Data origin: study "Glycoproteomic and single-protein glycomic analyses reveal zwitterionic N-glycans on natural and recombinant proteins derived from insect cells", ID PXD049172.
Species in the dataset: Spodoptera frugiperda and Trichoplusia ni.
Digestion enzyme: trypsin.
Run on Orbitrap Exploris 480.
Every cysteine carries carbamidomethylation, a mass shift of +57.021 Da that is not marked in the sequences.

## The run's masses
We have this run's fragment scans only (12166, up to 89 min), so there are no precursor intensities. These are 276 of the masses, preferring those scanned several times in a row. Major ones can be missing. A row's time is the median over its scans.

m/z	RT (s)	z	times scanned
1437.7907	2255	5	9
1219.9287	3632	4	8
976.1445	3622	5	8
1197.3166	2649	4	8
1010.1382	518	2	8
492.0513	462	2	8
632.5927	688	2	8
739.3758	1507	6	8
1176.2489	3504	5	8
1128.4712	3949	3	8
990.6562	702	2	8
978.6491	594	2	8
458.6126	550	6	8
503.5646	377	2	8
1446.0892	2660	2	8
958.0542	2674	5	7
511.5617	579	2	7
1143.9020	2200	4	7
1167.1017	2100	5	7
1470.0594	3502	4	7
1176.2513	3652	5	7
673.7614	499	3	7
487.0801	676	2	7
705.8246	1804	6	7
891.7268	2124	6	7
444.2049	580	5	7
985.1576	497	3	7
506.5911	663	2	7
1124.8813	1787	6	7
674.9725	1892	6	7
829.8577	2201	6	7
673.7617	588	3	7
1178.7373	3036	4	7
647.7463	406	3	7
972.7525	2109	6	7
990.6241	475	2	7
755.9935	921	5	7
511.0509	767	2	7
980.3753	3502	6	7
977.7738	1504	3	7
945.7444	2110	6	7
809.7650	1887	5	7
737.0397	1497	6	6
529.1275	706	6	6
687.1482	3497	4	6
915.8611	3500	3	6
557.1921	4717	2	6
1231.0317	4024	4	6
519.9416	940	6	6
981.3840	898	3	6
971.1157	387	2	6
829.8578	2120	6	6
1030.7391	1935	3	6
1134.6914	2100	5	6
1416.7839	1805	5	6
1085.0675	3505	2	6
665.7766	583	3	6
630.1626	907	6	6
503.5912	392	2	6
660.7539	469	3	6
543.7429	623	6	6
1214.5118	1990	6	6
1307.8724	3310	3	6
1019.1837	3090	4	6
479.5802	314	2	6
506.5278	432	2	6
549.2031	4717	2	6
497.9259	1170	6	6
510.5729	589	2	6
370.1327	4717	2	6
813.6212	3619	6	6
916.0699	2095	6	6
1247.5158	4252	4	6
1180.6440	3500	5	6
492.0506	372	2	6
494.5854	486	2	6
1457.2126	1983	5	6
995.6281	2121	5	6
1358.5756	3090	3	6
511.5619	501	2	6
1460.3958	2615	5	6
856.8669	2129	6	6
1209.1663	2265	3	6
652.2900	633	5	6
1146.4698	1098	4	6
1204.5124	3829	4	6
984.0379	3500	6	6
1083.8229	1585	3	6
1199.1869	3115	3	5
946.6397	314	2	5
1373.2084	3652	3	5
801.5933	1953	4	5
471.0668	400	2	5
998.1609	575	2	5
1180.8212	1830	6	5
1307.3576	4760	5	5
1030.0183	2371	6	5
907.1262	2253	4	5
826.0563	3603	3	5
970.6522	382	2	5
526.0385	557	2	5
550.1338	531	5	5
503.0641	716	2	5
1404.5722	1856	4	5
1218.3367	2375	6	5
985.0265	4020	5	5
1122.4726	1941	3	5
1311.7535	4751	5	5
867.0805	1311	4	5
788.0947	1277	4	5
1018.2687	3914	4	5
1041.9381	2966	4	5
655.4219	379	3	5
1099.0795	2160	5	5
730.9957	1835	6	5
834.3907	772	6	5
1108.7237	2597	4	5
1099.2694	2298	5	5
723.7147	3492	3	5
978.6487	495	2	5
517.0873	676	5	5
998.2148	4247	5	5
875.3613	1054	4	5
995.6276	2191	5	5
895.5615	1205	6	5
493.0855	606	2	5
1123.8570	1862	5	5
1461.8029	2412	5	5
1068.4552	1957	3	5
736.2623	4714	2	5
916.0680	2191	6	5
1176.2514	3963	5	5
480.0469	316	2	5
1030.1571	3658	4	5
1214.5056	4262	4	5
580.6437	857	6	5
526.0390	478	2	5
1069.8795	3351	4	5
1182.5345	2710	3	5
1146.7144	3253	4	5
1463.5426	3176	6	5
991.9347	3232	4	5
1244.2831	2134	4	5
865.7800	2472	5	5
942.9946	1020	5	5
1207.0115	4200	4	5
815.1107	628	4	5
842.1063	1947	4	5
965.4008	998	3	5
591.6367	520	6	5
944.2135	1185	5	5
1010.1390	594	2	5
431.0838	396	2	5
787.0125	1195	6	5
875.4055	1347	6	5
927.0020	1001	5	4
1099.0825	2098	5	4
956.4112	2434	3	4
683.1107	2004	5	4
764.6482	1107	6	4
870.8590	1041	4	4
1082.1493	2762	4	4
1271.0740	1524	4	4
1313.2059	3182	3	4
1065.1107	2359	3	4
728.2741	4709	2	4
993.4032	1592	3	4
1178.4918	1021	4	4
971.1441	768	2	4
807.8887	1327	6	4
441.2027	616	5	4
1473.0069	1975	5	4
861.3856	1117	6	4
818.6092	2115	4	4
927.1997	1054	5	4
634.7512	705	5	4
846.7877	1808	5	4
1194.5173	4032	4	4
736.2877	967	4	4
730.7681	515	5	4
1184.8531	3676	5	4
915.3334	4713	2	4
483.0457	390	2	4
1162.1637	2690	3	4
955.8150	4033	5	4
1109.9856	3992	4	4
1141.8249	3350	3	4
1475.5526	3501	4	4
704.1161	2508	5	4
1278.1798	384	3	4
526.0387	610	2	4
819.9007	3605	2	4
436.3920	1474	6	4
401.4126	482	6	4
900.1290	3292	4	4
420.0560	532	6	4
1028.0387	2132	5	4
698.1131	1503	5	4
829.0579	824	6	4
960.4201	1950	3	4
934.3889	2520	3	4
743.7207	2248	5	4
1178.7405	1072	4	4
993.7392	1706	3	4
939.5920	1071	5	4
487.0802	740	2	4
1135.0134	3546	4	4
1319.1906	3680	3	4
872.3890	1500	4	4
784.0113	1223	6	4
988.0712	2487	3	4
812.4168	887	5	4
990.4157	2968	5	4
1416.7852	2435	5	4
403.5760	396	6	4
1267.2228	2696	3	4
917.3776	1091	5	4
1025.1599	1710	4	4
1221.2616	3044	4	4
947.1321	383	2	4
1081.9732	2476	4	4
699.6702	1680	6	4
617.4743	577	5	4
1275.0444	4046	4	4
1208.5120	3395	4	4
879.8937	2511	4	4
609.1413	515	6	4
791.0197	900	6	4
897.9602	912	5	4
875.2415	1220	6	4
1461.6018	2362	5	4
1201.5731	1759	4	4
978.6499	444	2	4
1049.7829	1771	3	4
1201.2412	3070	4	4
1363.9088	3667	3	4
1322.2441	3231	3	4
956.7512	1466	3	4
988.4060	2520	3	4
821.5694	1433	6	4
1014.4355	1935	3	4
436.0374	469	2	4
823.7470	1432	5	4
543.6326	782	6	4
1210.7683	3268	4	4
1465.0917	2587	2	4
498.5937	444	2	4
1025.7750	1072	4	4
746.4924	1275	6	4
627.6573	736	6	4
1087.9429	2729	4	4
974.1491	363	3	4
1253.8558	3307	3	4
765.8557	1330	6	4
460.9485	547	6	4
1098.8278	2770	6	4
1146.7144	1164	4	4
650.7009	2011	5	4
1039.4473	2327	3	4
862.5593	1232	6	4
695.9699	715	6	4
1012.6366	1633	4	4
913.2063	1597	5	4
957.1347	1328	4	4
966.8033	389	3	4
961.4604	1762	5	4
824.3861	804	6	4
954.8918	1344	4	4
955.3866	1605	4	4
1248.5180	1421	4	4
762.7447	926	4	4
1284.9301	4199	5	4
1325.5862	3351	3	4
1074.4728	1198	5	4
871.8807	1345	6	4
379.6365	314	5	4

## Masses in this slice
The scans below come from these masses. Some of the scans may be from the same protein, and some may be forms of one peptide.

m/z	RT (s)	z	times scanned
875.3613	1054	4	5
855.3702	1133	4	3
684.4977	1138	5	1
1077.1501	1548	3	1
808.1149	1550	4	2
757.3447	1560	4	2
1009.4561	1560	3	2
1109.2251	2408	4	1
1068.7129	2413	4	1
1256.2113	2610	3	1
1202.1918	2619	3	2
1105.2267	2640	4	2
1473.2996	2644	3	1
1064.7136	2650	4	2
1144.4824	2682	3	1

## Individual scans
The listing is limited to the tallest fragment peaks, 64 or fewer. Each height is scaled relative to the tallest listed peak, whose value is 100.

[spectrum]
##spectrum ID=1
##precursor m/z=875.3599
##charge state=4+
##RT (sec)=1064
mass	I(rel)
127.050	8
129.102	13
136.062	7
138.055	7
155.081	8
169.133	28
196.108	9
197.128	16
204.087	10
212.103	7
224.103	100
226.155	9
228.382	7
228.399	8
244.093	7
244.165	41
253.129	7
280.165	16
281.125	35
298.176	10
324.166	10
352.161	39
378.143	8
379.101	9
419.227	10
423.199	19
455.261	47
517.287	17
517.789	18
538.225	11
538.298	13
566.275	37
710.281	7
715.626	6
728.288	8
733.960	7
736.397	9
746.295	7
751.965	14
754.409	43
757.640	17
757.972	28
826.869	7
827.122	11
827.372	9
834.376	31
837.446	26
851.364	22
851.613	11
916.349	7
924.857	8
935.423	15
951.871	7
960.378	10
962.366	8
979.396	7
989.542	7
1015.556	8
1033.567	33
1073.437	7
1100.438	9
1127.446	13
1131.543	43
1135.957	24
Fragment annotation: 244.165 y2 +PK | 455.261 y4 +PN | 754.409 y7 +PTT | 935.423 y8 +T[Phospho] | 1131.543 y10 +PV | 566.275 y10 2+ | 379.101 b4 | 129.102 y1-H2O | 226.155 y2-H2O | 538.298 y5-H2O | 736.397 y7-H2O | 837.446 y8-H3PO4 | 419.227 y8-H3PO4 2+ | 1033.567 y10-H3PO4 | 517.287 y10-H3PO4 2+ | 127.050 b2-H3PO4 | 224.103 b3-H3PO4 | 281.125 b4-H3PO4 | 352.161 b5-H3PO4 | 423.199 b6-H3PO4 | 538.225 b7-H3PO4 | 155.081 GP internal | 169.133 PV-CO internal | 197.128 PV internal | 212.103 PN internal | 244.093 EN internal | 378.143 PVT[Phospho] internal | 517.789 y10-H3PO4 2+ 13C
Putative peptide: S[Phospho]GPGAAN[Deamidated]GNHDGHDDAKNQENEAPVT[Phospho]PTTPNPK 0.50; or S[Phospho]GPGAANGNHDGHDDAKNQEN[Deamidated]EAPVT[Phospho]PTTPNPK 0.20; or S[Phospho]GPGAANGNHDGHDDAKN[Deamidated]QENEAPVT[Phospho]PTTPNPK 0.05; or another sequence or form 0.25
Protein: Eukaryotic translation initiation factor 5 (LOC118267830, A0A9R0DP28), if the peptide is right

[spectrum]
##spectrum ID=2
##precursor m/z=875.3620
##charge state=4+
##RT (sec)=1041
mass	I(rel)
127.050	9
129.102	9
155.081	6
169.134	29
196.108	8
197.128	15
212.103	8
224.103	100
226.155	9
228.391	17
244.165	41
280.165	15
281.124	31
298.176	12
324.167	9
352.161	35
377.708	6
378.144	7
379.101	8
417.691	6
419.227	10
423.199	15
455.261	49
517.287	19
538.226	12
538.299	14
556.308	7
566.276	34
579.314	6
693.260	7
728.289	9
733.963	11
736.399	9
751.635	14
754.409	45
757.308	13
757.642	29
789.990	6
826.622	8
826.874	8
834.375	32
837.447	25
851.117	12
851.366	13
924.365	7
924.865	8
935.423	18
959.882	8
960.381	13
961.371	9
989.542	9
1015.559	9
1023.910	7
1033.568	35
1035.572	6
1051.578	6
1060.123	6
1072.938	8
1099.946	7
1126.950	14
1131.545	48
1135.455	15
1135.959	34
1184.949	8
Fragment annotation: 244.165 y2 +PK | 455.261 y4 +PN | 556.308 y5 +T | 754.409 y7 +PT | 377.708 y7 2+ | 935.423 y8 +T[Phospho] | 1131.545 y10 +PV | 566.276 y10 2+ | 379.101 b4 | 129.102 y1-H2O | 226.155 y2-H2O | 538.299 y5-H2O | 736.399 y7-H2O | 837.447 y8-H3PO4 | 419.227 y8-H3PO4 2+ | 1033.568 y10-H3PO4 | 517.287 y10-H3PO4 2+ | 127.050 b2-H3PO4 | 224.103 b3-H3PO4 | 281.124 b4-H3PO4 | 352.161 b5-H3PO4 | 423.199 b6-H3PO4 | 538.226 b7-H3PO4 | 961.371 b11-H3PO4 | 693.260 b15-H3PO4 2+ | 1099.946 b22-H3PO4 2+ | 1135.455 b23-H3PO4 2+ | 155.081 GP internal | 169.134 PV-CO internal | 197.128 PV internal | 212.103 PN internal | 378.144 PVT[Phospho] internal | 1135.959 b23-H3PO4 2+ 13C
Putative peptide: S[Phospho]GPGAAN[Deamidated]GNHDGHDDAKNQENEAPVT[Phospho]PTTPNPK 0.85; or another sequence or form 0.15
Protein: Eukaryotic translation initiation factor 5 (LOC118267830, A0A9R0DP28)

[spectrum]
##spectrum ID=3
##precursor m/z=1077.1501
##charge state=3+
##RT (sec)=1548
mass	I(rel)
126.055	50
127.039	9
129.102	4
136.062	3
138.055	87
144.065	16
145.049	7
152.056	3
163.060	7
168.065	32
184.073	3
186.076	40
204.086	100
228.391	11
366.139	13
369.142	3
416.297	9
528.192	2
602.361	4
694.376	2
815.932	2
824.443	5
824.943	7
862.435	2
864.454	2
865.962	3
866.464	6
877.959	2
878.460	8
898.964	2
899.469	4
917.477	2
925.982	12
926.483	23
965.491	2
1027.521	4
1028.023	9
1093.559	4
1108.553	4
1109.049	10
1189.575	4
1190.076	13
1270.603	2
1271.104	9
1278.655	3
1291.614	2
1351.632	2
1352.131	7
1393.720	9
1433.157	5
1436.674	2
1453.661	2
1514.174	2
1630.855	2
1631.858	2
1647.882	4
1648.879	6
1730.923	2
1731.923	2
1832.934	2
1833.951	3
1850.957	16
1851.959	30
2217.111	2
Fragment annotation: 416.297 y3 +LRK | 602.361 y5 +AD | 864.454 y7 +FD | 1093.559 y9 +TQ | 129.102 y1-H2O | 138.055 HexNAc fragment | 144.065 HexNAc fragment | 168.065 HexNAc-2H2O | 186.076 HexNAc-H2O | 204.086 HexNAc | 366.139 HexHexNAc | 528.192 Hex2HexNAc | 824.443 Y0 2+ | 925.982 Y1 2+ | 1027.521 Y2 2+ | 1108.553 Y3 2+ | 1189.575 Y4 2+ | 1270.603 Y5 2+ | 1647.882 Y0 | 1850.957 Y1 | 824.943 Y0 2+ 13C | 926.483 Y1 2+ 13C | 1028.023 Y2 2+ 13C | 1648.879 Y0 13C | 1851.959 Y1 13C
Putative peptide: KAAAN[Glycan:HexNAc3Hex6]VTQFDADLRK 0.90
Protein: Adenosine deaminase (SFRICE_006874, A0A2H1VBV3)

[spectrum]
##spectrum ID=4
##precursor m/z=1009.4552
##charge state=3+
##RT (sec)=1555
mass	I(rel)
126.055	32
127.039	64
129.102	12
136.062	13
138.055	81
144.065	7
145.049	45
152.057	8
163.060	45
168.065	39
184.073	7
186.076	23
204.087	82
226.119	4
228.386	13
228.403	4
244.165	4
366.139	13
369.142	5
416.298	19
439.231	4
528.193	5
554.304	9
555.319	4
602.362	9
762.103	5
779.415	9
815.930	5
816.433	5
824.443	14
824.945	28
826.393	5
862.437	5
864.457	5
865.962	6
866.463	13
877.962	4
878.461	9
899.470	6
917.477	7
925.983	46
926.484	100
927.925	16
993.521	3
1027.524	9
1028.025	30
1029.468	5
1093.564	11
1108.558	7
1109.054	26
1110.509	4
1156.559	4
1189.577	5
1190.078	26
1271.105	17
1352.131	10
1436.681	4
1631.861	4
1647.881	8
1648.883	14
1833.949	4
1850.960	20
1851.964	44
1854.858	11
Fragment annotation: 416.298 y3 +LRK | 602.362 y5 +AD | 864.457 y7 +FD | 1093.564 y9 +TQ | 555.319 b6 | 129.102 y1-H2O | 439.231 b5-NH3 | 138.055 HexNAc fragment | 144.065 HexNAc fragment | 168.065 HexNAc-2H2O | 186.076 HexNAc-H2O | 204.087 HexNAc | 366.139 HexHexNAc | 528.193 Hex2HexNAc | 824.443 Y0 2+ | 925.983 Y1 2+ | 1027.524 Y2 2+ | 1108.558 Y3 2+ | 1189.577 Y4 2+ | 1647.881 Y0 | 1850.960 Y1 | 926.484 Y1 2+ 13C | 1648.883 Y0 13C
Putative peptide: KAAAN[Glycan:HexNAc2Hex6]VTQFDADLRK 0.90
Protein: Adenosine deaminase (SFRICE_006874, A0A2H1VBV3)

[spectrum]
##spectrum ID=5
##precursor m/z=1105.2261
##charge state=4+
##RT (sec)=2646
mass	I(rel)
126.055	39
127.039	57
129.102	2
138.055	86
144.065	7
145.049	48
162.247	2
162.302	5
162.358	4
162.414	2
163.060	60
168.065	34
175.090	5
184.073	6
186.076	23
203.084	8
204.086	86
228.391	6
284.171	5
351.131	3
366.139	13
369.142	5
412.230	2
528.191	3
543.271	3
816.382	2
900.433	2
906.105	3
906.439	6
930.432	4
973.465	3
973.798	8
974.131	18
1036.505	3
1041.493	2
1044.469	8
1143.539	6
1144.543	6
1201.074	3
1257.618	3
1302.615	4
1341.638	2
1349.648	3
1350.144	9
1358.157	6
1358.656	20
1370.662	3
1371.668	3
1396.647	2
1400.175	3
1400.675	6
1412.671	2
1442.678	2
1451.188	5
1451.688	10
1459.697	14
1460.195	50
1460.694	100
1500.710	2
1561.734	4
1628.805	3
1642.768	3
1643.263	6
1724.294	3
Fragment annotation: nothing assigned
Putative peptide: no peptide assigned

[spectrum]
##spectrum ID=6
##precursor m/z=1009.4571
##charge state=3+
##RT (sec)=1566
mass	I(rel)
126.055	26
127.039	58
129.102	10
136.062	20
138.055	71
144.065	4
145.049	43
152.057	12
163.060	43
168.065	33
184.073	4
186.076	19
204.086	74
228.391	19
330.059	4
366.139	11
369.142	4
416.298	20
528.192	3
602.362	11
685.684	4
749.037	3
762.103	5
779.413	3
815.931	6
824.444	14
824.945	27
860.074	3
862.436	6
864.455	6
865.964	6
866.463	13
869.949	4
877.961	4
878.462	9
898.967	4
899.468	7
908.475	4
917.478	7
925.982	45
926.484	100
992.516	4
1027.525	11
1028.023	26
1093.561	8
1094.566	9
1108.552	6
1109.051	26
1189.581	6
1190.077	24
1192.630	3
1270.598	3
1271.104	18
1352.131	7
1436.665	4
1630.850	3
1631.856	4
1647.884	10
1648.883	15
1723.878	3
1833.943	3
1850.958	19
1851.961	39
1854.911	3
Fragment annotation: 416.298 y3 +LRK | 602.362 y5 +AD | 864.455 y7 +FD | 992.516 y8 +Q | 1093.561 y9 +T | 1192.630 y10 +V | 129.102 y1-H2O | 138.055 HexNAc fragment | 144.065 HexNAc fragment | 168.065 HexNAc-2H2O | 186.076 HexNAc-H2O | 204.086 HexNAc | 366.139 HexHexNAc | 528.192 Hex2HexNAc | 824.444 Y0 2+ | 925.982 Y1 2+ | 1027.525 Y2 2+ | 1108.552 Y3 2+ | 1189.581 Y4 2+ | 1270.598 Y5 2+ | 1647.884 Y0 | 1850.958 Y1 | 824.945 Y0 2+ 13C | 1028.023 Y2 2+ 13C | 1094.566 y9 13C | 1648.883 Y0 13C | 1851.961 Y1 13C
Putative peptide: KAAAN[Glycan:HexNAc2Hex6]VTQFDADLRK 0.90
Protein: Adenosine deaminase (SFRICE_006874, A0A2H1VBV3)

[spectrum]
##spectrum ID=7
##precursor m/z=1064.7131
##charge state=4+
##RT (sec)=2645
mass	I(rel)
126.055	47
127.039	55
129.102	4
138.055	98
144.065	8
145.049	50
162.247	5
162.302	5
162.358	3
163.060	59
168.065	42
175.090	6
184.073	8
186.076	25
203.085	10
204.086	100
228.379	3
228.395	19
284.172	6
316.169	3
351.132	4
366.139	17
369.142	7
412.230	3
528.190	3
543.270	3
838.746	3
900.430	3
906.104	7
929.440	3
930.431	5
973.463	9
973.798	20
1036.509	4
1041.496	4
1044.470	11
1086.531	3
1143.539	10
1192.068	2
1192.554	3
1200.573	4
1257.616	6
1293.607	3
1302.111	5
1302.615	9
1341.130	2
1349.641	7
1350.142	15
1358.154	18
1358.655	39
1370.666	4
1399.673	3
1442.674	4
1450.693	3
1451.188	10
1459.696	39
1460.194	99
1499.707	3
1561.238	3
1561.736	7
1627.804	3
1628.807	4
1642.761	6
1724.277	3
Fragment annotation: 284.172 y2 +HK | 412.230 y3 +Q | 543.270 y4 +M | 930.431 y7 +NCL | 1044.470 y8 +N | 1143.539 y9 +V | 1370.666 y11 +NI | 1499.707 y12 +E | 1627.804 y13 +K | 1086.531 y18 2+ | 1200.573 y21 2+ +GGN | 203.085 b2 +MA | 316.169 b3 +L | 1459.696 b14 | 129.102 y1-H2O | 1192.068 y21-NH3 2+ | 175.090 a2 | 138.055 HexNAc fragment | 144.065 HexNAc fragment | 168.065 HexNAc-2H2O | 186.076 HexNAc-H2O | 204.086 HexNAc | 366.139 HexHexNAc | 528.190 Hex2HexNAc | 1358.154 Y0 2+ | 1561.238 Y2 2+ | 1358.655 Y0 2+ 13C | 1561.736 Y2 2+ 13C | 1628.807 y13 13C
Putative peptide: MALGGNTTLNDKENIVNNCLMQHK + an N-glycan of composition HexNAc2Hex7 (+1540.529 Da) (site open) 0.90
Protein: Adenosine deaminase (SFRICE_006874, A0A2H1VBV3)

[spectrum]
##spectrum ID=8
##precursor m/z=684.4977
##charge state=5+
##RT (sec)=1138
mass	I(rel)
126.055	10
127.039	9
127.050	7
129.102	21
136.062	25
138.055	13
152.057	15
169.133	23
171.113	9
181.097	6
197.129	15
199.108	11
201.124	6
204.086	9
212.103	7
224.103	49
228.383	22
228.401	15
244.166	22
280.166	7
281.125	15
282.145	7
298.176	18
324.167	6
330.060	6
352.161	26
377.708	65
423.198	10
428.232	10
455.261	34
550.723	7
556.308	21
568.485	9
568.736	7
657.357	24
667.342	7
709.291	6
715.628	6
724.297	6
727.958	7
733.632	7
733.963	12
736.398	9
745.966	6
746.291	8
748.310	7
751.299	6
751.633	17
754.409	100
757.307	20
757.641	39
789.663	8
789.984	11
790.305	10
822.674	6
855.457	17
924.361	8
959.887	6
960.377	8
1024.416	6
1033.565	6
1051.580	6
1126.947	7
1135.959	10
Against scan 2, the neutral mass is about 79.97 Da lighter. The peaks in common include scan 2's y2, y4, y5, y7 and y7 2+. Shifted by that mass: scan 2's y8 to 855.457, y10 to 1051.580.
Fragment annotation: 244.166 y2 +PK | 455.261 y4 +PN | 556.308 y5 +T | 657.357 y6 +T | 754.409 y7 +P | 377.708 y7 2+ | 855.457 y8 +T | 428.232 y8 2+ | 1051.580 y10 +PV | 129.102 y1-H2O | 736.398 y7-H2O | 1033.565 y10-H2O | 127.050 b2-H3PO4 | 224.103 b3-H3PO4 | 281.125 b4-H3PO4 | 352.161 b5-H3PO4 | 423.198 b6-H3PO4 | 709.291 b9-H3PO4 | 169.133 PV-CO internal | 171.113 TP-CO internal | 181.097 TP-H2O internal | 197.129 PV internal | 199.108 TP internal | 201.124 VT internal | 212.103 PN internal | 280.166 PVT-H2O internal | 298.176 PVT internal
Putative peptide: S[Phospho]GPGAAN[Deamidated]GNHDGHDDAKNQENEAPVTPTTPNPK 0.65; or S[Phospho]GPGAANGN[Deamidated]HDGHDDAKNQENEAPVTPTTPNPK 0.15; or another sequence or form 0.20
Protein: Eukaryotic translation initiation factor 5 (LOC118267830, A0A9R0DP28), if the peptide is right

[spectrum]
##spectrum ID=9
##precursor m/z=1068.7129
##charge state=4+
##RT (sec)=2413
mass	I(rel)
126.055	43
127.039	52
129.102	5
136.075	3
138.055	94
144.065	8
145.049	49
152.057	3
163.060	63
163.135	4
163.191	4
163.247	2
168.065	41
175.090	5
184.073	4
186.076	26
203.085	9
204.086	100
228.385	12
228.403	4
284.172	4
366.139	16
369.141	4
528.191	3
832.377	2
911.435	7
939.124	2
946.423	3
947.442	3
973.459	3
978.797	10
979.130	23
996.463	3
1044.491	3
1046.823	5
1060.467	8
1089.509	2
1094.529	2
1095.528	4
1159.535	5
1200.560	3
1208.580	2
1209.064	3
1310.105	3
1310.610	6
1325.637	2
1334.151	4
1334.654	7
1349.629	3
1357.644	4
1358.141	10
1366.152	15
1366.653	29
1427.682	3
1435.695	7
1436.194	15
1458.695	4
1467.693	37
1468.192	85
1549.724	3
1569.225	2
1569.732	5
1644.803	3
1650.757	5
Fragment annotation: 284.172 y2 +HK | 832.377 y6 | 946.423 y7 +N | 1060.467 y8 +N | 1159.535 y9 +V | 1094.529 y18 2+ | 1208.580 y21 2+ +GGN | 203.085 b2 +MA | 129.102 y1-H2O | 996.463 y8-CH4SO | 175.090 a2 | 138.055 HexNAc fragment | 144.065 HexNAc fragment | 168.065 HexNAc-2H2O | 186.076 HexNAc-H2O | 204.086 HexNAc | 366.139 HexHexNAc | 528.191 Hex2HexNAc | 978.797 Y1 3+ | 1366.152 Y0 2+ | 1467.693 Y1 2+ | 1569.225 Y2 2+ | 979.130 Y1 3+ 13C | 1366.653 Y0 2+ 13C | 1468.192 Y1 2+ 13C | 1569.732 Y2 2+ 13C
Putative peptide: MALGGNTTLNDKENIVNNCLM[Oxidation]QHK with an N-glycan of composition HexNAc2Hex7 (+1540.529 Da); the site is not settled 0.90
Protein: Adenosine deaminase (SFRICE_006874, A0A2H1VBV3)

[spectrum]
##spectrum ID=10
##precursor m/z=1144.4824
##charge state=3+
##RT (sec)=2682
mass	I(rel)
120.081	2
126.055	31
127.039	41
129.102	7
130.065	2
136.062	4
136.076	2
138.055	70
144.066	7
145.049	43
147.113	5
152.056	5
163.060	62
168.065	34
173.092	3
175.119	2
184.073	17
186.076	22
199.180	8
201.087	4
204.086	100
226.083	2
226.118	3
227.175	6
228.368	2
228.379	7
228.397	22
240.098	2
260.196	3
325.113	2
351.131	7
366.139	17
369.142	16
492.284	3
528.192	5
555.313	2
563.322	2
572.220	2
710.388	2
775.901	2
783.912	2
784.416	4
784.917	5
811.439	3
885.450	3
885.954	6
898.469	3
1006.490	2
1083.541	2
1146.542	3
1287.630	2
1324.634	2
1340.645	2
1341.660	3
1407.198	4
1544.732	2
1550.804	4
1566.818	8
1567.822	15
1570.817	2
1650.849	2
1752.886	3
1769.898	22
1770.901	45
Fragment annotation: 147.113 y1 +K | 260.196 y2 +I | 492.284 y4 +TM | 563.322 y5 +A | 710.388 y6 +F | 811.439 y7 +T | 898.469 y8 +S | 1083.541 y10 +AN | 1340.645 y12 +EQ | 227.175 b2 +II | 555.313 b5 +EQA | 129.102 y1-H2O | 199.180 a2 | 138.055 HexNAc fragment | 144.066 HexNAc fragment | 168.065 HexNAc-2H2O | 186.076 HexNAc-H2O | 204.086 HexNAc | 366.139 HexHexNAc | 528.192 Hex2HexNAc | 783.912 Y0 2+ | 885.450 Y1 2+ | 1566.818 Y0 | 1769.898 Y1 | 173.092 AT internal | 120.081 immonium F | 784.416 Y0 2+ 13C | 784.917 Y0 2+ 13C2 | 1341.660 y12 13C | 1567.822 Y0 13C | 1770.901 Y1 13C
Putative peptide: IIEQAN[Glycan:HexNAc2Hex9]STFATMIK 0.90
Protein: SFRICE_000411 (SFRICE_000411, A0A2H1VS40)

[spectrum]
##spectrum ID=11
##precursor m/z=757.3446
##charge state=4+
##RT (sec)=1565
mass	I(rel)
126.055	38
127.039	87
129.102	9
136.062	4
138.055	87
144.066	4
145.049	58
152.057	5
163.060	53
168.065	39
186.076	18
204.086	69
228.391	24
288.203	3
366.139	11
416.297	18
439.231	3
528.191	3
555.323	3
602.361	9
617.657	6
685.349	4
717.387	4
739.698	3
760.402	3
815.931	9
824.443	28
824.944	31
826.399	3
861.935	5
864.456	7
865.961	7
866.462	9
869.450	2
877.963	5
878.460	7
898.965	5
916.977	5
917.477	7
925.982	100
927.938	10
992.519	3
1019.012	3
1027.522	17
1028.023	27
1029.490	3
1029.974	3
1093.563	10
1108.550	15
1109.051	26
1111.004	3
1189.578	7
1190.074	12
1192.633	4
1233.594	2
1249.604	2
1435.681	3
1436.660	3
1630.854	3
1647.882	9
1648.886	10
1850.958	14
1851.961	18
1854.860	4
Fragment annotation: 416.297 y3 +LRK | 602.361 y5 +AD | 717.387 y6 +D | 864.456 y7 +F | 992.519 y8 +Q | 1093.563 y9 +T | 1192.633 y10 +V | 760.402 y14 2+ | 555.323 b6 | 129.102 y1-H2O | 439.231 b5-NH3 | 1029.490 b10-NH3 | 138.055 HexNAc fragment | 144.066 HexNAc fragment | 168.065 HexNAc-2H2O | 186.076 HexNAc-H2O | 204.086 HexNAc | 366.139 HexHexNAc | 528.191 Hex2HexNAc | 617.657 Y1 3+ | 685.349 Y2 3+ | 824.443 Y0 2+ | 925.982 Y1 2+ | 1027.522 Y2 2+ | 1108.550 Y3 2+ | 1189.578 Y4 2+ | 1647.882 Y0 | 1850.958 Y1 | 824.944 Y0 2+ 13C | 1028.023 Y2 2+ 13C | 1109.051 Y3 2+ 13C | 1190.074 Y4 2+ 13C | 1648.886 Y0 13C | 1851.961 Y1 13C
Putative peptide: KAAAN[Glycan:HexNAc2Hex6]VTQFDADLRK 0.90
Protein: Adenosine deaminase (SFRICE_006874, A0A2H1VBV3)

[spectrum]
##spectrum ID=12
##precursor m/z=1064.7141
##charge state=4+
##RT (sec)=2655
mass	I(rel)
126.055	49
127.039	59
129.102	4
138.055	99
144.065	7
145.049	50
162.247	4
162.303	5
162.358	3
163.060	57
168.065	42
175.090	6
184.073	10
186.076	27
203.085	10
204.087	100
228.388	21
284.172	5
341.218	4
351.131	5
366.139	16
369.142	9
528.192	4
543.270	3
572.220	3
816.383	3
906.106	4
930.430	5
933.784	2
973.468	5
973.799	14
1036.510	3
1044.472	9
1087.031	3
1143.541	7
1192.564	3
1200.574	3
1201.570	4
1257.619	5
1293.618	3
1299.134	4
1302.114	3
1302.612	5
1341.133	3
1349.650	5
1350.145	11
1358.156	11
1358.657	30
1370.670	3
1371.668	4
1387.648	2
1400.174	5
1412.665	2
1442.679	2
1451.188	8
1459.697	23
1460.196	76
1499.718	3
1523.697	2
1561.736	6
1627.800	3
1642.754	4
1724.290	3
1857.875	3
Fragment annotation: nothing assigned
Putative peptide: none found

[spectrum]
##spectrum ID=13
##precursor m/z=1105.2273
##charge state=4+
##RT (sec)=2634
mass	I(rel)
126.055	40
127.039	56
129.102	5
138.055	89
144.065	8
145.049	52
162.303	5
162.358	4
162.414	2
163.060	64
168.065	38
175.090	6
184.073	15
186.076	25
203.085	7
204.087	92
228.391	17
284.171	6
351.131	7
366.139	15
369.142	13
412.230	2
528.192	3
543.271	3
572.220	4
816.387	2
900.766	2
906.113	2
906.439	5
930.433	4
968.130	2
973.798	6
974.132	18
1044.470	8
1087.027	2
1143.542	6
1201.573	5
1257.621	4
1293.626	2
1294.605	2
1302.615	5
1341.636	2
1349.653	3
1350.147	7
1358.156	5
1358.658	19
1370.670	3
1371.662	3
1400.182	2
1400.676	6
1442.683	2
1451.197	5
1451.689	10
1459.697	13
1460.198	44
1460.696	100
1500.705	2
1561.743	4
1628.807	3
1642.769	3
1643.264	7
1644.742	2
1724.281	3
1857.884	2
Fragment annotation: nothing assigned
Putative peptide: unidentified

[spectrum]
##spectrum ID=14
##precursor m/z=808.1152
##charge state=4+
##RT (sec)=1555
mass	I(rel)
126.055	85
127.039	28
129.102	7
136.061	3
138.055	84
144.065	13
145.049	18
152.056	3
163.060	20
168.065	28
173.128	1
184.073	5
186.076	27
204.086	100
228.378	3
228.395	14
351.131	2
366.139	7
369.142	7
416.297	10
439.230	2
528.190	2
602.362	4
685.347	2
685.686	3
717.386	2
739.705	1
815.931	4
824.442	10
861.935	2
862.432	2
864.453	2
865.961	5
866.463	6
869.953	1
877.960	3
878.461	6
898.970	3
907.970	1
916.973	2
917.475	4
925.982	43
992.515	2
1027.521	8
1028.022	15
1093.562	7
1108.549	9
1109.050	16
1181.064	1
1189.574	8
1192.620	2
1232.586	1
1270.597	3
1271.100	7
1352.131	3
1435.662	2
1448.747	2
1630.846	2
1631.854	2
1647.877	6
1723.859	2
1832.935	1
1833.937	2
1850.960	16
Fragment annotation: 416.297 y3 +LRK | 602.362 y5 +AD | 717.386 y6 +D | 864.453 y7 +F | 992.515 y8 +Q | 1093.562 y9 +T | 1192.620 y10 +V | 1448.747 y13 +AAN | 1232.586 b12 | 129.102 y1-H2O | 439.230 b5-NH3 | 138.055 HexNAc fragment | 144.065 HexNAc fragment | 168.065 HexNAc-2H2O | 186.076 HexNAc-H2O | 204.086 HexNAc | 366.139 HexHexNAc | 528.190 Hex2HexNAc | 685.347 Y2 3+ | 824.442 Y0 2+ | 925.982 Y1 2+ | 1027.521 Y2 2+ | 1108.549 Y3 2+ | 1189.574 Y4 2+ | 1270.597 Y5 2+ | 1647.877 Y0 | 1850.960 Y1 | 685.686 Y2 3+ 13C | 1028.022 Y2 2+ 13C | 1109.050 Y3 2+ 13C | 1271.100 Y5 2+ 13C
Putative peptide: KAAAN[Glycan:HexNAc3Hex6]VTQFDADLRK 0.90
Protein: Adenosine deaminase (SFRICE_006874, A0A2H1VBV3)

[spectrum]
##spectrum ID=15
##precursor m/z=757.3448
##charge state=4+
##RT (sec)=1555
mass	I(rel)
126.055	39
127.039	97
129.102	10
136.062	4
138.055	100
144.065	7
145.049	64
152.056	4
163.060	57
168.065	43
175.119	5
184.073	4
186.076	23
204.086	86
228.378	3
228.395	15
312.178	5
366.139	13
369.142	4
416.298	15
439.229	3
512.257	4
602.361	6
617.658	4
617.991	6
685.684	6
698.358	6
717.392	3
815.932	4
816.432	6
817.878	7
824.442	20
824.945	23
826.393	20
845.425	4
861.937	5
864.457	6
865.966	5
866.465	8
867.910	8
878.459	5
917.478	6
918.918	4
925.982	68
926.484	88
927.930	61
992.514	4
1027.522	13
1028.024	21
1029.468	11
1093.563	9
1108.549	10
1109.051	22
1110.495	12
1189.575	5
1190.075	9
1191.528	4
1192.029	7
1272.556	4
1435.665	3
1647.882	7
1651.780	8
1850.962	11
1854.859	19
Fragment annotation: 416.298 y3 +LRK | 602.361 y5 +AD | 717.392 y6 +D | 864.457 y7 +F | 992.514 y8 +Q | 1093.563 y9 +T | 129.102 y1-H2O | 439.229 b5-NH3 | 138.055 HexNAc fragment | 144.065 HexNAc fragment | 168.065 HexNAc-2H2O | 186.076 HexNAc-H2O | 204.086 HexNAc | 366.139 HexHexNAc | 617.658 Y1 3+ | 824.442 Y0 2+ | 925.982 Y1 2+ | 1027.522 Y2 2+ | 1108.549 Y3 2+ | 1189.575 Y4 2+ | 1647.882 Y0 | 1850.962 Y1 | 617.991 Y1 3+ 13C | 824.945 Y0 2+ 13C | 926.484 Y1 2+ 13C | 1028.024 Y2 2+ 13C | 1109.051 Y3 2+ 13C | 1190.075 Y4 2+ 13C
Putative peptide: KAAAN[Glycan:HexNAc2Hex6]VTQFDADLRK 0.90
Protein: Adenosine deaminase (SFRICE_006874, A0A2H1VBV3)

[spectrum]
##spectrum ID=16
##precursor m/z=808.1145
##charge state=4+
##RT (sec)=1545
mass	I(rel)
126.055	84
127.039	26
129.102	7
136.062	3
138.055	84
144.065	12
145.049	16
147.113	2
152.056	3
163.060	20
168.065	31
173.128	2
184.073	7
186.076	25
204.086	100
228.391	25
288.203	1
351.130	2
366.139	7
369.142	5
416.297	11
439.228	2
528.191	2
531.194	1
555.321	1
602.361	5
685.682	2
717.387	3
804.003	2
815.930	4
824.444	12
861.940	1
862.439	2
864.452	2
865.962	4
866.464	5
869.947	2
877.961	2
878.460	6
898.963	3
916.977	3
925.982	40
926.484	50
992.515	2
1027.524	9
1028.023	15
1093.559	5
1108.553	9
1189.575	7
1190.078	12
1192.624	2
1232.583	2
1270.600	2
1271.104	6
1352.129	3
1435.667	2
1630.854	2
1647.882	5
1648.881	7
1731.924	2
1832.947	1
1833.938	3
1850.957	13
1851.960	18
Fragment annotation: 147.113 y1 +K | 416.297 y3 +LR | 602.361 y5 +AD | 717.387 y6 +D | 864.452 y7 +F | 992.515 y8 +Q | 1093.559 y9 +T | 1192.624 y10 +V | 555.321 b6 | 1232.583 b12 | 129.102 y1-H2O | 439.228 b5-NH3 | 138.055 HexNAc fragment | 144.065 HexNAc fragment | 168.065 HexNAc-2H2O | 186.076 HexNAc-H2O | 204.086 HexNAc | 366.139 HexHexNAc | 528.191 Hex2HexNAc | 824.444 Y0 2+ | 925.982 Y1 2+ | 1027.524 Y2 2+ | 1108.553 Y3 2+ | 1189.575 Y4 2+ | 1270.600 Y5 2+ | 1647.882 Y0 | 1850.957 Y1 | 926.484 Y1 2+ 13C | 1028.023 Y2 2+ 13C | 1190.078 Y4 2+ 13C | 1271.104 Y5 2+ 13C | 1648.881 Y0 13C | 1851.960 Y1 13C
Putative peptide: KAAAN[Glycan:HexNAc3Hex6]VTQFDADLRK 0.90
Protein: Adenosine deaminase (SFRICE_006874, A0A2H1VBV3)

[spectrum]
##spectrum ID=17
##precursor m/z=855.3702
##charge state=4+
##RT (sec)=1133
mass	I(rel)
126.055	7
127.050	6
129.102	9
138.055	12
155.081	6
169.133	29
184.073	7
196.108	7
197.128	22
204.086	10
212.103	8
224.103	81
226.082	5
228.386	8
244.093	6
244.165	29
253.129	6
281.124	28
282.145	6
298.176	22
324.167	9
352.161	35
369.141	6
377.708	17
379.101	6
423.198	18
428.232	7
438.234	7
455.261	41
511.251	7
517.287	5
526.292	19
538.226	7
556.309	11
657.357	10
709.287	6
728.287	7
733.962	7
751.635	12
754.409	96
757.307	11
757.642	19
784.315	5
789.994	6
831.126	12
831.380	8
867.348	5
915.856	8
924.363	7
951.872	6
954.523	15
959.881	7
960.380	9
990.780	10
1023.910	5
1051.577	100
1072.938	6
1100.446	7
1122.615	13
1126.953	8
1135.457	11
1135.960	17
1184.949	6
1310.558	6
Against scan 2, this peptide measures about 79.97 Da lighter. Recurring here: scan 2's b4, y2, y4, y5, y7 and y7 2+. Moved by the same mass, divided by the ion's charge: scan 2's y10 to 1051.577, y10 2+ to 526.292.
Fragment annotation: 244.165 y2 +PK | 455.261 y4 +PN | 556.309 y5 +T | 657.357 y6 +T | 754.409 y7 +P | 377.708 y7 2+ | 428.232 y8 2+ +T | 954.523 y9 +V | 1051.577 y10 +P | 526.292 y10 2+ | 1122.615 y11 +A | 379.101 b4 | 129.102 y1-H2O | 438.234 y4-NH3 | 517.287 y10-H2O 2+ | 127.050 b2-H3PO4 | 224.103 b3-H3PO4 | 281.124 b4-H3PO4 | 352.161 b5-H3PO4 | 423.198 b6-H3PO4 | 538.226 b7-H3PO4 | 709.287 b9-H3PO4 | 1135.457 b23-H3PO4 2+ | 155.081 GP internal | 169.133 PV-CO internal | 197.128 PV internal | 212.103 PN internal | 226.082 EN-H2O internal | 244.093 EN internal | 298.176 PVT internal | 511.251 PTTPN internal | 1135.960 b23-H3PO4 2+ 13C
Putative peptide: S[Phospho]GPGAAN[Deamidated]GNHDGHDDAKNQENEAPVTPTTPNPK 0.80; or another sequence or form 0.20
Protein: Eukaryotic translation initiation factor 5 (LOC118267830, A0A9R0DP28), if the peptide is right

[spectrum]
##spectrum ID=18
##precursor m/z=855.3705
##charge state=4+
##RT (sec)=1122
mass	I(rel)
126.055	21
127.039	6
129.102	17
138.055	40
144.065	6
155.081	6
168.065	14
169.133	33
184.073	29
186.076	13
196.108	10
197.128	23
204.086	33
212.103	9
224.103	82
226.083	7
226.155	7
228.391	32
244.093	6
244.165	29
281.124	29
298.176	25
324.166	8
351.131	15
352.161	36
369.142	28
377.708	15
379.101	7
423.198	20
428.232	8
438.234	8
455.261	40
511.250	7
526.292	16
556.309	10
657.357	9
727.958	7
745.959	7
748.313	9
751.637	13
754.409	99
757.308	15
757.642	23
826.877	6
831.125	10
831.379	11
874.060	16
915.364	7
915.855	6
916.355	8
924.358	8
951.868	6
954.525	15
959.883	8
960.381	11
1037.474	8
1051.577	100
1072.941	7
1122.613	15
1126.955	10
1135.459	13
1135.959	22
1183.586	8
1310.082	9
Fragment annotation: 244.165 y2 +PK | 455.261 y4 +PN | 556.309 y5 +T | 657.357 y6 +T | 754.409 y7 +P | 377.708 y7 2+ | 428.232 y8 2+ +T | 954.525 y9 +V | 1051.577 y10 +P | 526.292 y10 2+ | 1122.613 y11 +A | 379.101 b4 | 129.102 y1-H2O | 226.155 y2-H2O | 438.234 y4-NH3 | 224.103 b3-H3PO4 | 281.124 b4-H3PO4 | 352.161 b5-H3PO4 | 423.198 b6-H3PO4 | 1135.459 b23-H3PO4 2+ | 155.081 GP internal | 169.133 PV-CO internal | 197.128 PV internal | 212.103 PN internal | 226.083 EN-H2O internal | 244.093 EN internal | 298.176 PVT internal | 511.250 PTTPN internal | 1135.959 b23-H3PO4 2+ 13C
Putative peptide: S[Phospho]GPGAAN[Deamidated]GNHDGHDDAKNQENEAPVTPTTPNPK 0.45; or S[Phospho]GPGAANGNHDGHDDAKN[Deamidated]QENEAPVTPTTPNPK 0.20; or S[Phospho]GPGAANGNHDGHDDAKNQEN[Deamidated]EAPVTPTTPNPK 0.15; or S[Phospho]GPGAANGN[Deamidated]HDGHDDAKNQENEAPVTPTTPNPK 0.10; or another sequence or form 0.10
Protein: Eukaryotic translation initiation factor 5 (LOC118267830, A0A9R0DP28)

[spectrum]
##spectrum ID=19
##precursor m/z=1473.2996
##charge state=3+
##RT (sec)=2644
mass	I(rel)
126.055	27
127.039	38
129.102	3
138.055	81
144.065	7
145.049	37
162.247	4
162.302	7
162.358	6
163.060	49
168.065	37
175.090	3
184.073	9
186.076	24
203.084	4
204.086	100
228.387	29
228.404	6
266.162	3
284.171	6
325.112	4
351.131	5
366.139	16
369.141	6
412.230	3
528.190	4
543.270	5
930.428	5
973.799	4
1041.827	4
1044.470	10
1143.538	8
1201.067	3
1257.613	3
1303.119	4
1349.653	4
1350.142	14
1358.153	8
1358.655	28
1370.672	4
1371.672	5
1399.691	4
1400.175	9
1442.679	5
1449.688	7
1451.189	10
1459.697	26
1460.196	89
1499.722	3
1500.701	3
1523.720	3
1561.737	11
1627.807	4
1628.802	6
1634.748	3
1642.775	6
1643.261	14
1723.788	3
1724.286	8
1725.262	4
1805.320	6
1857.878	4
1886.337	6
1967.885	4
Fragment annotation: nothing assigned
Putative peptide: no peptide assigned

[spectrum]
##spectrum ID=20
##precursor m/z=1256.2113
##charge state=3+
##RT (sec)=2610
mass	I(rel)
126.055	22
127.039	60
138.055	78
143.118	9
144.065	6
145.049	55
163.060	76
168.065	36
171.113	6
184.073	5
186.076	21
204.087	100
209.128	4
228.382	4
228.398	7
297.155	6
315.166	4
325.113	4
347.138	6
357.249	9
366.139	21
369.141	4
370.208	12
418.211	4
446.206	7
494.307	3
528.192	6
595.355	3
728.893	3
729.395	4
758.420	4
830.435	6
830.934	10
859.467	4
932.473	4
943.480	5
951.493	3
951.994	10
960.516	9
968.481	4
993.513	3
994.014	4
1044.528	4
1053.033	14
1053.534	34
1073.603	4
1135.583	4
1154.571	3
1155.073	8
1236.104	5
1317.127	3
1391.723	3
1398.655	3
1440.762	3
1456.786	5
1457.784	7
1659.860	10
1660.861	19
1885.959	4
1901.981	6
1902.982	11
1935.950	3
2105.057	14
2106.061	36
Fragment annotation: 357.249 y3 +PLK | 494.307 y4 +H | 595.355 y5 +T | 758.420 y6 +Y | 859.467 y7 +T | 960.516 y8 +T | 1073.603 y9 +I | 1456.786 y13 | 728.893 y13 2+ | 171.113 b2 +AV | 315.166 b4 +SG | 446.206 b5 +M | 943.480 y8-NH3 | 297.155 b4-H2O | 143.118 a2 | 418.211 a5 | 138.055 HexNAc fragment | 144.065 HexNAc fragment | 168.065 HexNAc-2H2O | 186.076 HexNAc-H2O | 204.087 HexNAc | 366.139 HexHexNAc | 528.192 Hex2HexNAc | 951.493 Y0 2+ | 1053.033 Y1 2+ | 1154.571 Y2 2+ | 1901.981 Y0 | 2105.057 Y1 | 729.395 y13 2+ 13C | 1053.534 Y1 2+ 13C | 1155.073 Y2 2+ 13C | 1457.784 y13 13C | 1902.982 Y0 13C
Putative peptide: AVSGMPTAN[Glycan:HexNAc2Hex9]ITTYTHPLK 0.90
Protein: SFRICE_000411 (SFRICE_000411, A0A2H1VS40)

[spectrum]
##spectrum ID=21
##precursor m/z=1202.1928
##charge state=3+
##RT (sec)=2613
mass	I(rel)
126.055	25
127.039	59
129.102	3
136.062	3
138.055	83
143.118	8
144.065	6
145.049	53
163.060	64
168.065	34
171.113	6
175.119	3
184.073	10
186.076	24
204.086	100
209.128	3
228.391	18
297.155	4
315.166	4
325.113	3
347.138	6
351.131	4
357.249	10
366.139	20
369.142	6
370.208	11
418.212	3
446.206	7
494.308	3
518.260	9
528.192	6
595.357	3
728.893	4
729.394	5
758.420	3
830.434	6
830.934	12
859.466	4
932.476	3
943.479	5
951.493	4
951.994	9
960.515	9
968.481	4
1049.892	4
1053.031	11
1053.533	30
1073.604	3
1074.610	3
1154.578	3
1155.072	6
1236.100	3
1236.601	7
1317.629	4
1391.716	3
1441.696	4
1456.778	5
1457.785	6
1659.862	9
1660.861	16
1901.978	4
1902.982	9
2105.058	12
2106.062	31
Fragment annotation: 357.249 y3 +PLK | 494.308 y4 +H | 595.357 y5 +T | 758.420 y6 +Y | 859.466 y7 +T | 960.515 y8 +T | 1073.604 y9 +I | 1456.778 y13 | 728.893 y13 2+ | 171.113 b2 +AV | 315.166 b4 +SG | 446.206 b5 +M | 129.102 y1-H2O | 943.479 y8-NH3 | 297.155 b4-H2O | 143.118 a2 | 418.212 a5 | 138.055 HexNAc fragment | 144.065 HexNAc fragment | 168.065 HexNAc-2H2O | 186.076 HexNAc-H2O | 204.086 HexNAc | 366.139 HexHexNAc | 528.192 Hex2HexNAc | 951.493 Y0 2+ | 1053.031 Y1 2+ | 1154.578 Y2 2+ | 1901.978 Y0 | 2105.058 Y1 | 729.394 y13 2+ 13C | 951.994 Y0 2+ 13C | 1074.610 y9 13C | 1155.072 Y2 2+ 13C | 1457.785 y13 13C
Putative peptide: AVSGMPTAN[Glycan:HexNAc2Hex8]ITTYTHPLK 0.90
Protein: SFRICE_000411 (SFRICE_000411, A0A2H1VS40)

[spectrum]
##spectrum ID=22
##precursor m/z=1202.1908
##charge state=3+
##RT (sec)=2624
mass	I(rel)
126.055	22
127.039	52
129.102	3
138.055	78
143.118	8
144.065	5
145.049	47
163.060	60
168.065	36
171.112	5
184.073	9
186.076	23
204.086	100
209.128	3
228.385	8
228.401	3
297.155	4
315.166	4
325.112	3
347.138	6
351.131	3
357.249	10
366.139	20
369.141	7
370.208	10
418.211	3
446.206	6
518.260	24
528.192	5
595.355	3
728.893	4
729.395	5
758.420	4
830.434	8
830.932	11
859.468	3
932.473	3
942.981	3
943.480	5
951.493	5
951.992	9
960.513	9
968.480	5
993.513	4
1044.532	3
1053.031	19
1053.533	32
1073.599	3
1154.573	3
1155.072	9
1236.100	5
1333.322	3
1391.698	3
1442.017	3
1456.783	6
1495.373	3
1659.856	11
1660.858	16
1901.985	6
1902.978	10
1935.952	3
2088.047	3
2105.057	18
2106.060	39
Fragment annotation: 357.249 y3 +PLK | 595.355 y5 +TH | 758.420 y6 +Y | 859.468 y7 +T | 960.513 y8 +T | 1073.599 y9 +I | 1456.783 y13 | 728.893 y13 2+ | 171.112 b2 +AV | 315.166 b4 +SG | 446.206 b5 +M | 129.102 y1-H2O | 943.480 y8-NH3 | 297.155 b4-H2O | 143.118 a2 | 418.211 a5 | 138.055 HexNAc fragment | 144.065 HexNAc fragment | 168.065 HexNAc-2H2O | 186.076 HexNAc-H2O | 204.086 HexNAc | 366.139 HexHexNAc | 528.192 Hex2HexNAc | 951.493 Y0 2+ | 1053.031 Y1 2+ | 1154.573 Y2 2+ | 1901.985 Y0 | 2105.057 Y1 | 729.395 y13 2+ 13C | 951.992 Y0 2+ 13C | 1053.533 Y1 2+ 13C | 1155.072 Y2 2+ 13C | 1902.978 Y0 13C | 2106.060 Y1 13C
Putative peptide: AVSGMPTAN[Glycan:HexNAc2Hex8]ITTYTHPLK 0.90
Protein: SFRICE_000411 (SFRICE_000411, A0A2H1VS40)

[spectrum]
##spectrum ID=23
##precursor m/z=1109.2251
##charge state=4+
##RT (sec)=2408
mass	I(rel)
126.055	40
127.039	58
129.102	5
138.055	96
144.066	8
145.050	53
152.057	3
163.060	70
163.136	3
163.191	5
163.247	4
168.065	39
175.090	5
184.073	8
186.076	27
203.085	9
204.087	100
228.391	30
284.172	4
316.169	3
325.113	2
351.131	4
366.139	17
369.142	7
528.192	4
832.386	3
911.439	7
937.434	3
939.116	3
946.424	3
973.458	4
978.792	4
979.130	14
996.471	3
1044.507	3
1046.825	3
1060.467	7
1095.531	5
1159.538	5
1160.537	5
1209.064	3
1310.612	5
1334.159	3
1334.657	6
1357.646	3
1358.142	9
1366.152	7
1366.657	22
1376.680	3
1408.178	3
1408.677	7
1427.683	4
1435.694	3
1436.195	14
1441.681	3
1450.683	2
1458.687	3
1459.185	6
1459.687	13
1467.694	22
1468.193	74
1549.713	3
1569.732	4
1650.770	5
Fragment annotation: 284.172 y2 +HK | 832.386 y6 | 946.424 y7 +N | 1060.467 y8 +N | 1159.538 y9 +V | 203.085 b2 +MA | 316.169 b3 +L | 1459.687 b14 | 1160.537 b21 2+ | 129.102 y1-H2O | 996.471 y8-CH4SO | 1095.531 y9-CH4SO | 1441.681 b14-H2O | 175.090 a2 | 138.055 HexNAc fragment | 144.066 HexNAc fragment | 168.065 HexNAc-2H2O | 186.076 HexNAc-H2O | 204.087 HexNAc | 366.139 HexHexNAc | 528.192 Hex2HexNAc | 978.792 Y1 3+ | 1366.152 Y0 2+ | 1467.694 Y1 2+ | 979.130 Y1 3+ 13C
Putative peptide: MALGGNTTLNDKENIVNNCLM[Oxidation]QHK, carrying an N-glycan of composition HexNAc2Hex8 (+1702.581 Da) at an undetermined site 0.90
Protein: Adenosine deaminase (SFRICE_006874, A0A2H1VBV3)

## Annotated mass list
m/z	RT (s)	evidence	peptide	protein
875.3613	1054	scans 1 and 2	S[Phospho]GPGAAN[Deamidated]GNHDGHDDAKNQENEAPVT[Phospho]PTTPNPK	Eukaryotic translation initiation factor 5 (A0A9R0DP28)
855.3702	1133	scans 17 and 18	S[Phospho]GPGAAN[Deamidated]GNHDGHDDAKNQENEAPVTPTTPNPK (uncertain)	Eukaryotic translation initiation factor 5 (A0A9R0DP28), if the peptide is right
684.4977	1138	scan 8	S[Phospho]GPGAAN[Deamidated]GNHDGHDDAKNQENEAPVTPTTPNPK (uncertain)	Eukaryotic translation initiation factor 5 (A0A9R0DP28), if the peptide is right
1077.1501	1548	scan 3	KAAAN[Glycan:HexNAc3Hex6]VTQFDADLRK	Adenosine deaminase (A0A2H1VBV3)
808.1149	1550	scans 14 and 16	KAAAN[Glycan:HexNAc3Hex6]VTQFDADLRK	Adenosine deaminase (A0A2H1VBV3)
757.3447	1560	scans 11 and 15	KAAAN[Glycan:HexNAc2Hex6]VTQFDADLRK	Adenosine deaminase (A0A2H1VBV3)
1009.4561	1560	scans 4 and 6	KAAAN[Glycan:HexNAc2Hex6]VTQFDADLRK	Adenosine deaminase (A0A2H1VBV3)
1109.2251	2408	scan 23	MALGGNTTLNDKENIVNNCLM[Oxidation]QHK, carrying an N-glycan of composition HexNAc2Hex8 (+1702.581 Da) at an undetermined site	Adenosine deaminase (A0A2H1VBV3)
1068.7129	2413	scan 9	MALGGNTTLNDKENIVNNCLM[Oxidation]QHK, carrying an N-glycan of composition HexNAc2Hex7 (+1540.529 Da) at an undetermined site	Adenosine deaminase (A0A2H1VBV3)
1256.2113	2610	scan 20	AVSGMPTAN[Glycan:HexNAc2Hex9]ITTYTHPLK	SFRICE_000411 (A0A2H1VS40)
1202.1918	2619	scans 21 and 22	AVSGMPTAN[Glycan:HexNAc2Hex8]ITTYTHPLK	SFRICE_000411 (A0A2H1VS40)
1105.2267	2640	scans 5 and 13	unassigned	-
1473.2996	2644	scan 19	unassigned	-
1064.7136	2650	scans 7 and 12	MALGGNTTLNDKENIVNNCLMQHK + an N-glycan of composition HexNAc2Hex7 (+1540.529 Da) (site open)	Adenosine deaminase (A0A2H1VBV3)
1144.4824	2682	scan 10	IIEQAN[Glycan:HexNAc2Hex9]STFATMIK	SFRICE_000411 (A0A2H1VS40)

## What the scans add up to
- Scans 3, 4, 6, 7, 9, 11, 14, 15, 16 and 23: 2 peptides of Adenosine deaminase (SFRICE_006874, A0A2H1VBV3). These scans cover residues 36-59 and 159-173 of its 576 residues.
- Scans 10, 20, 21 and 22: 2 peptides of SFRICE_000411 (SFRICE_000411, A0A2H1VS40). These scans cover residues 2343-2356 and 3394-3411 of its 4078 residues.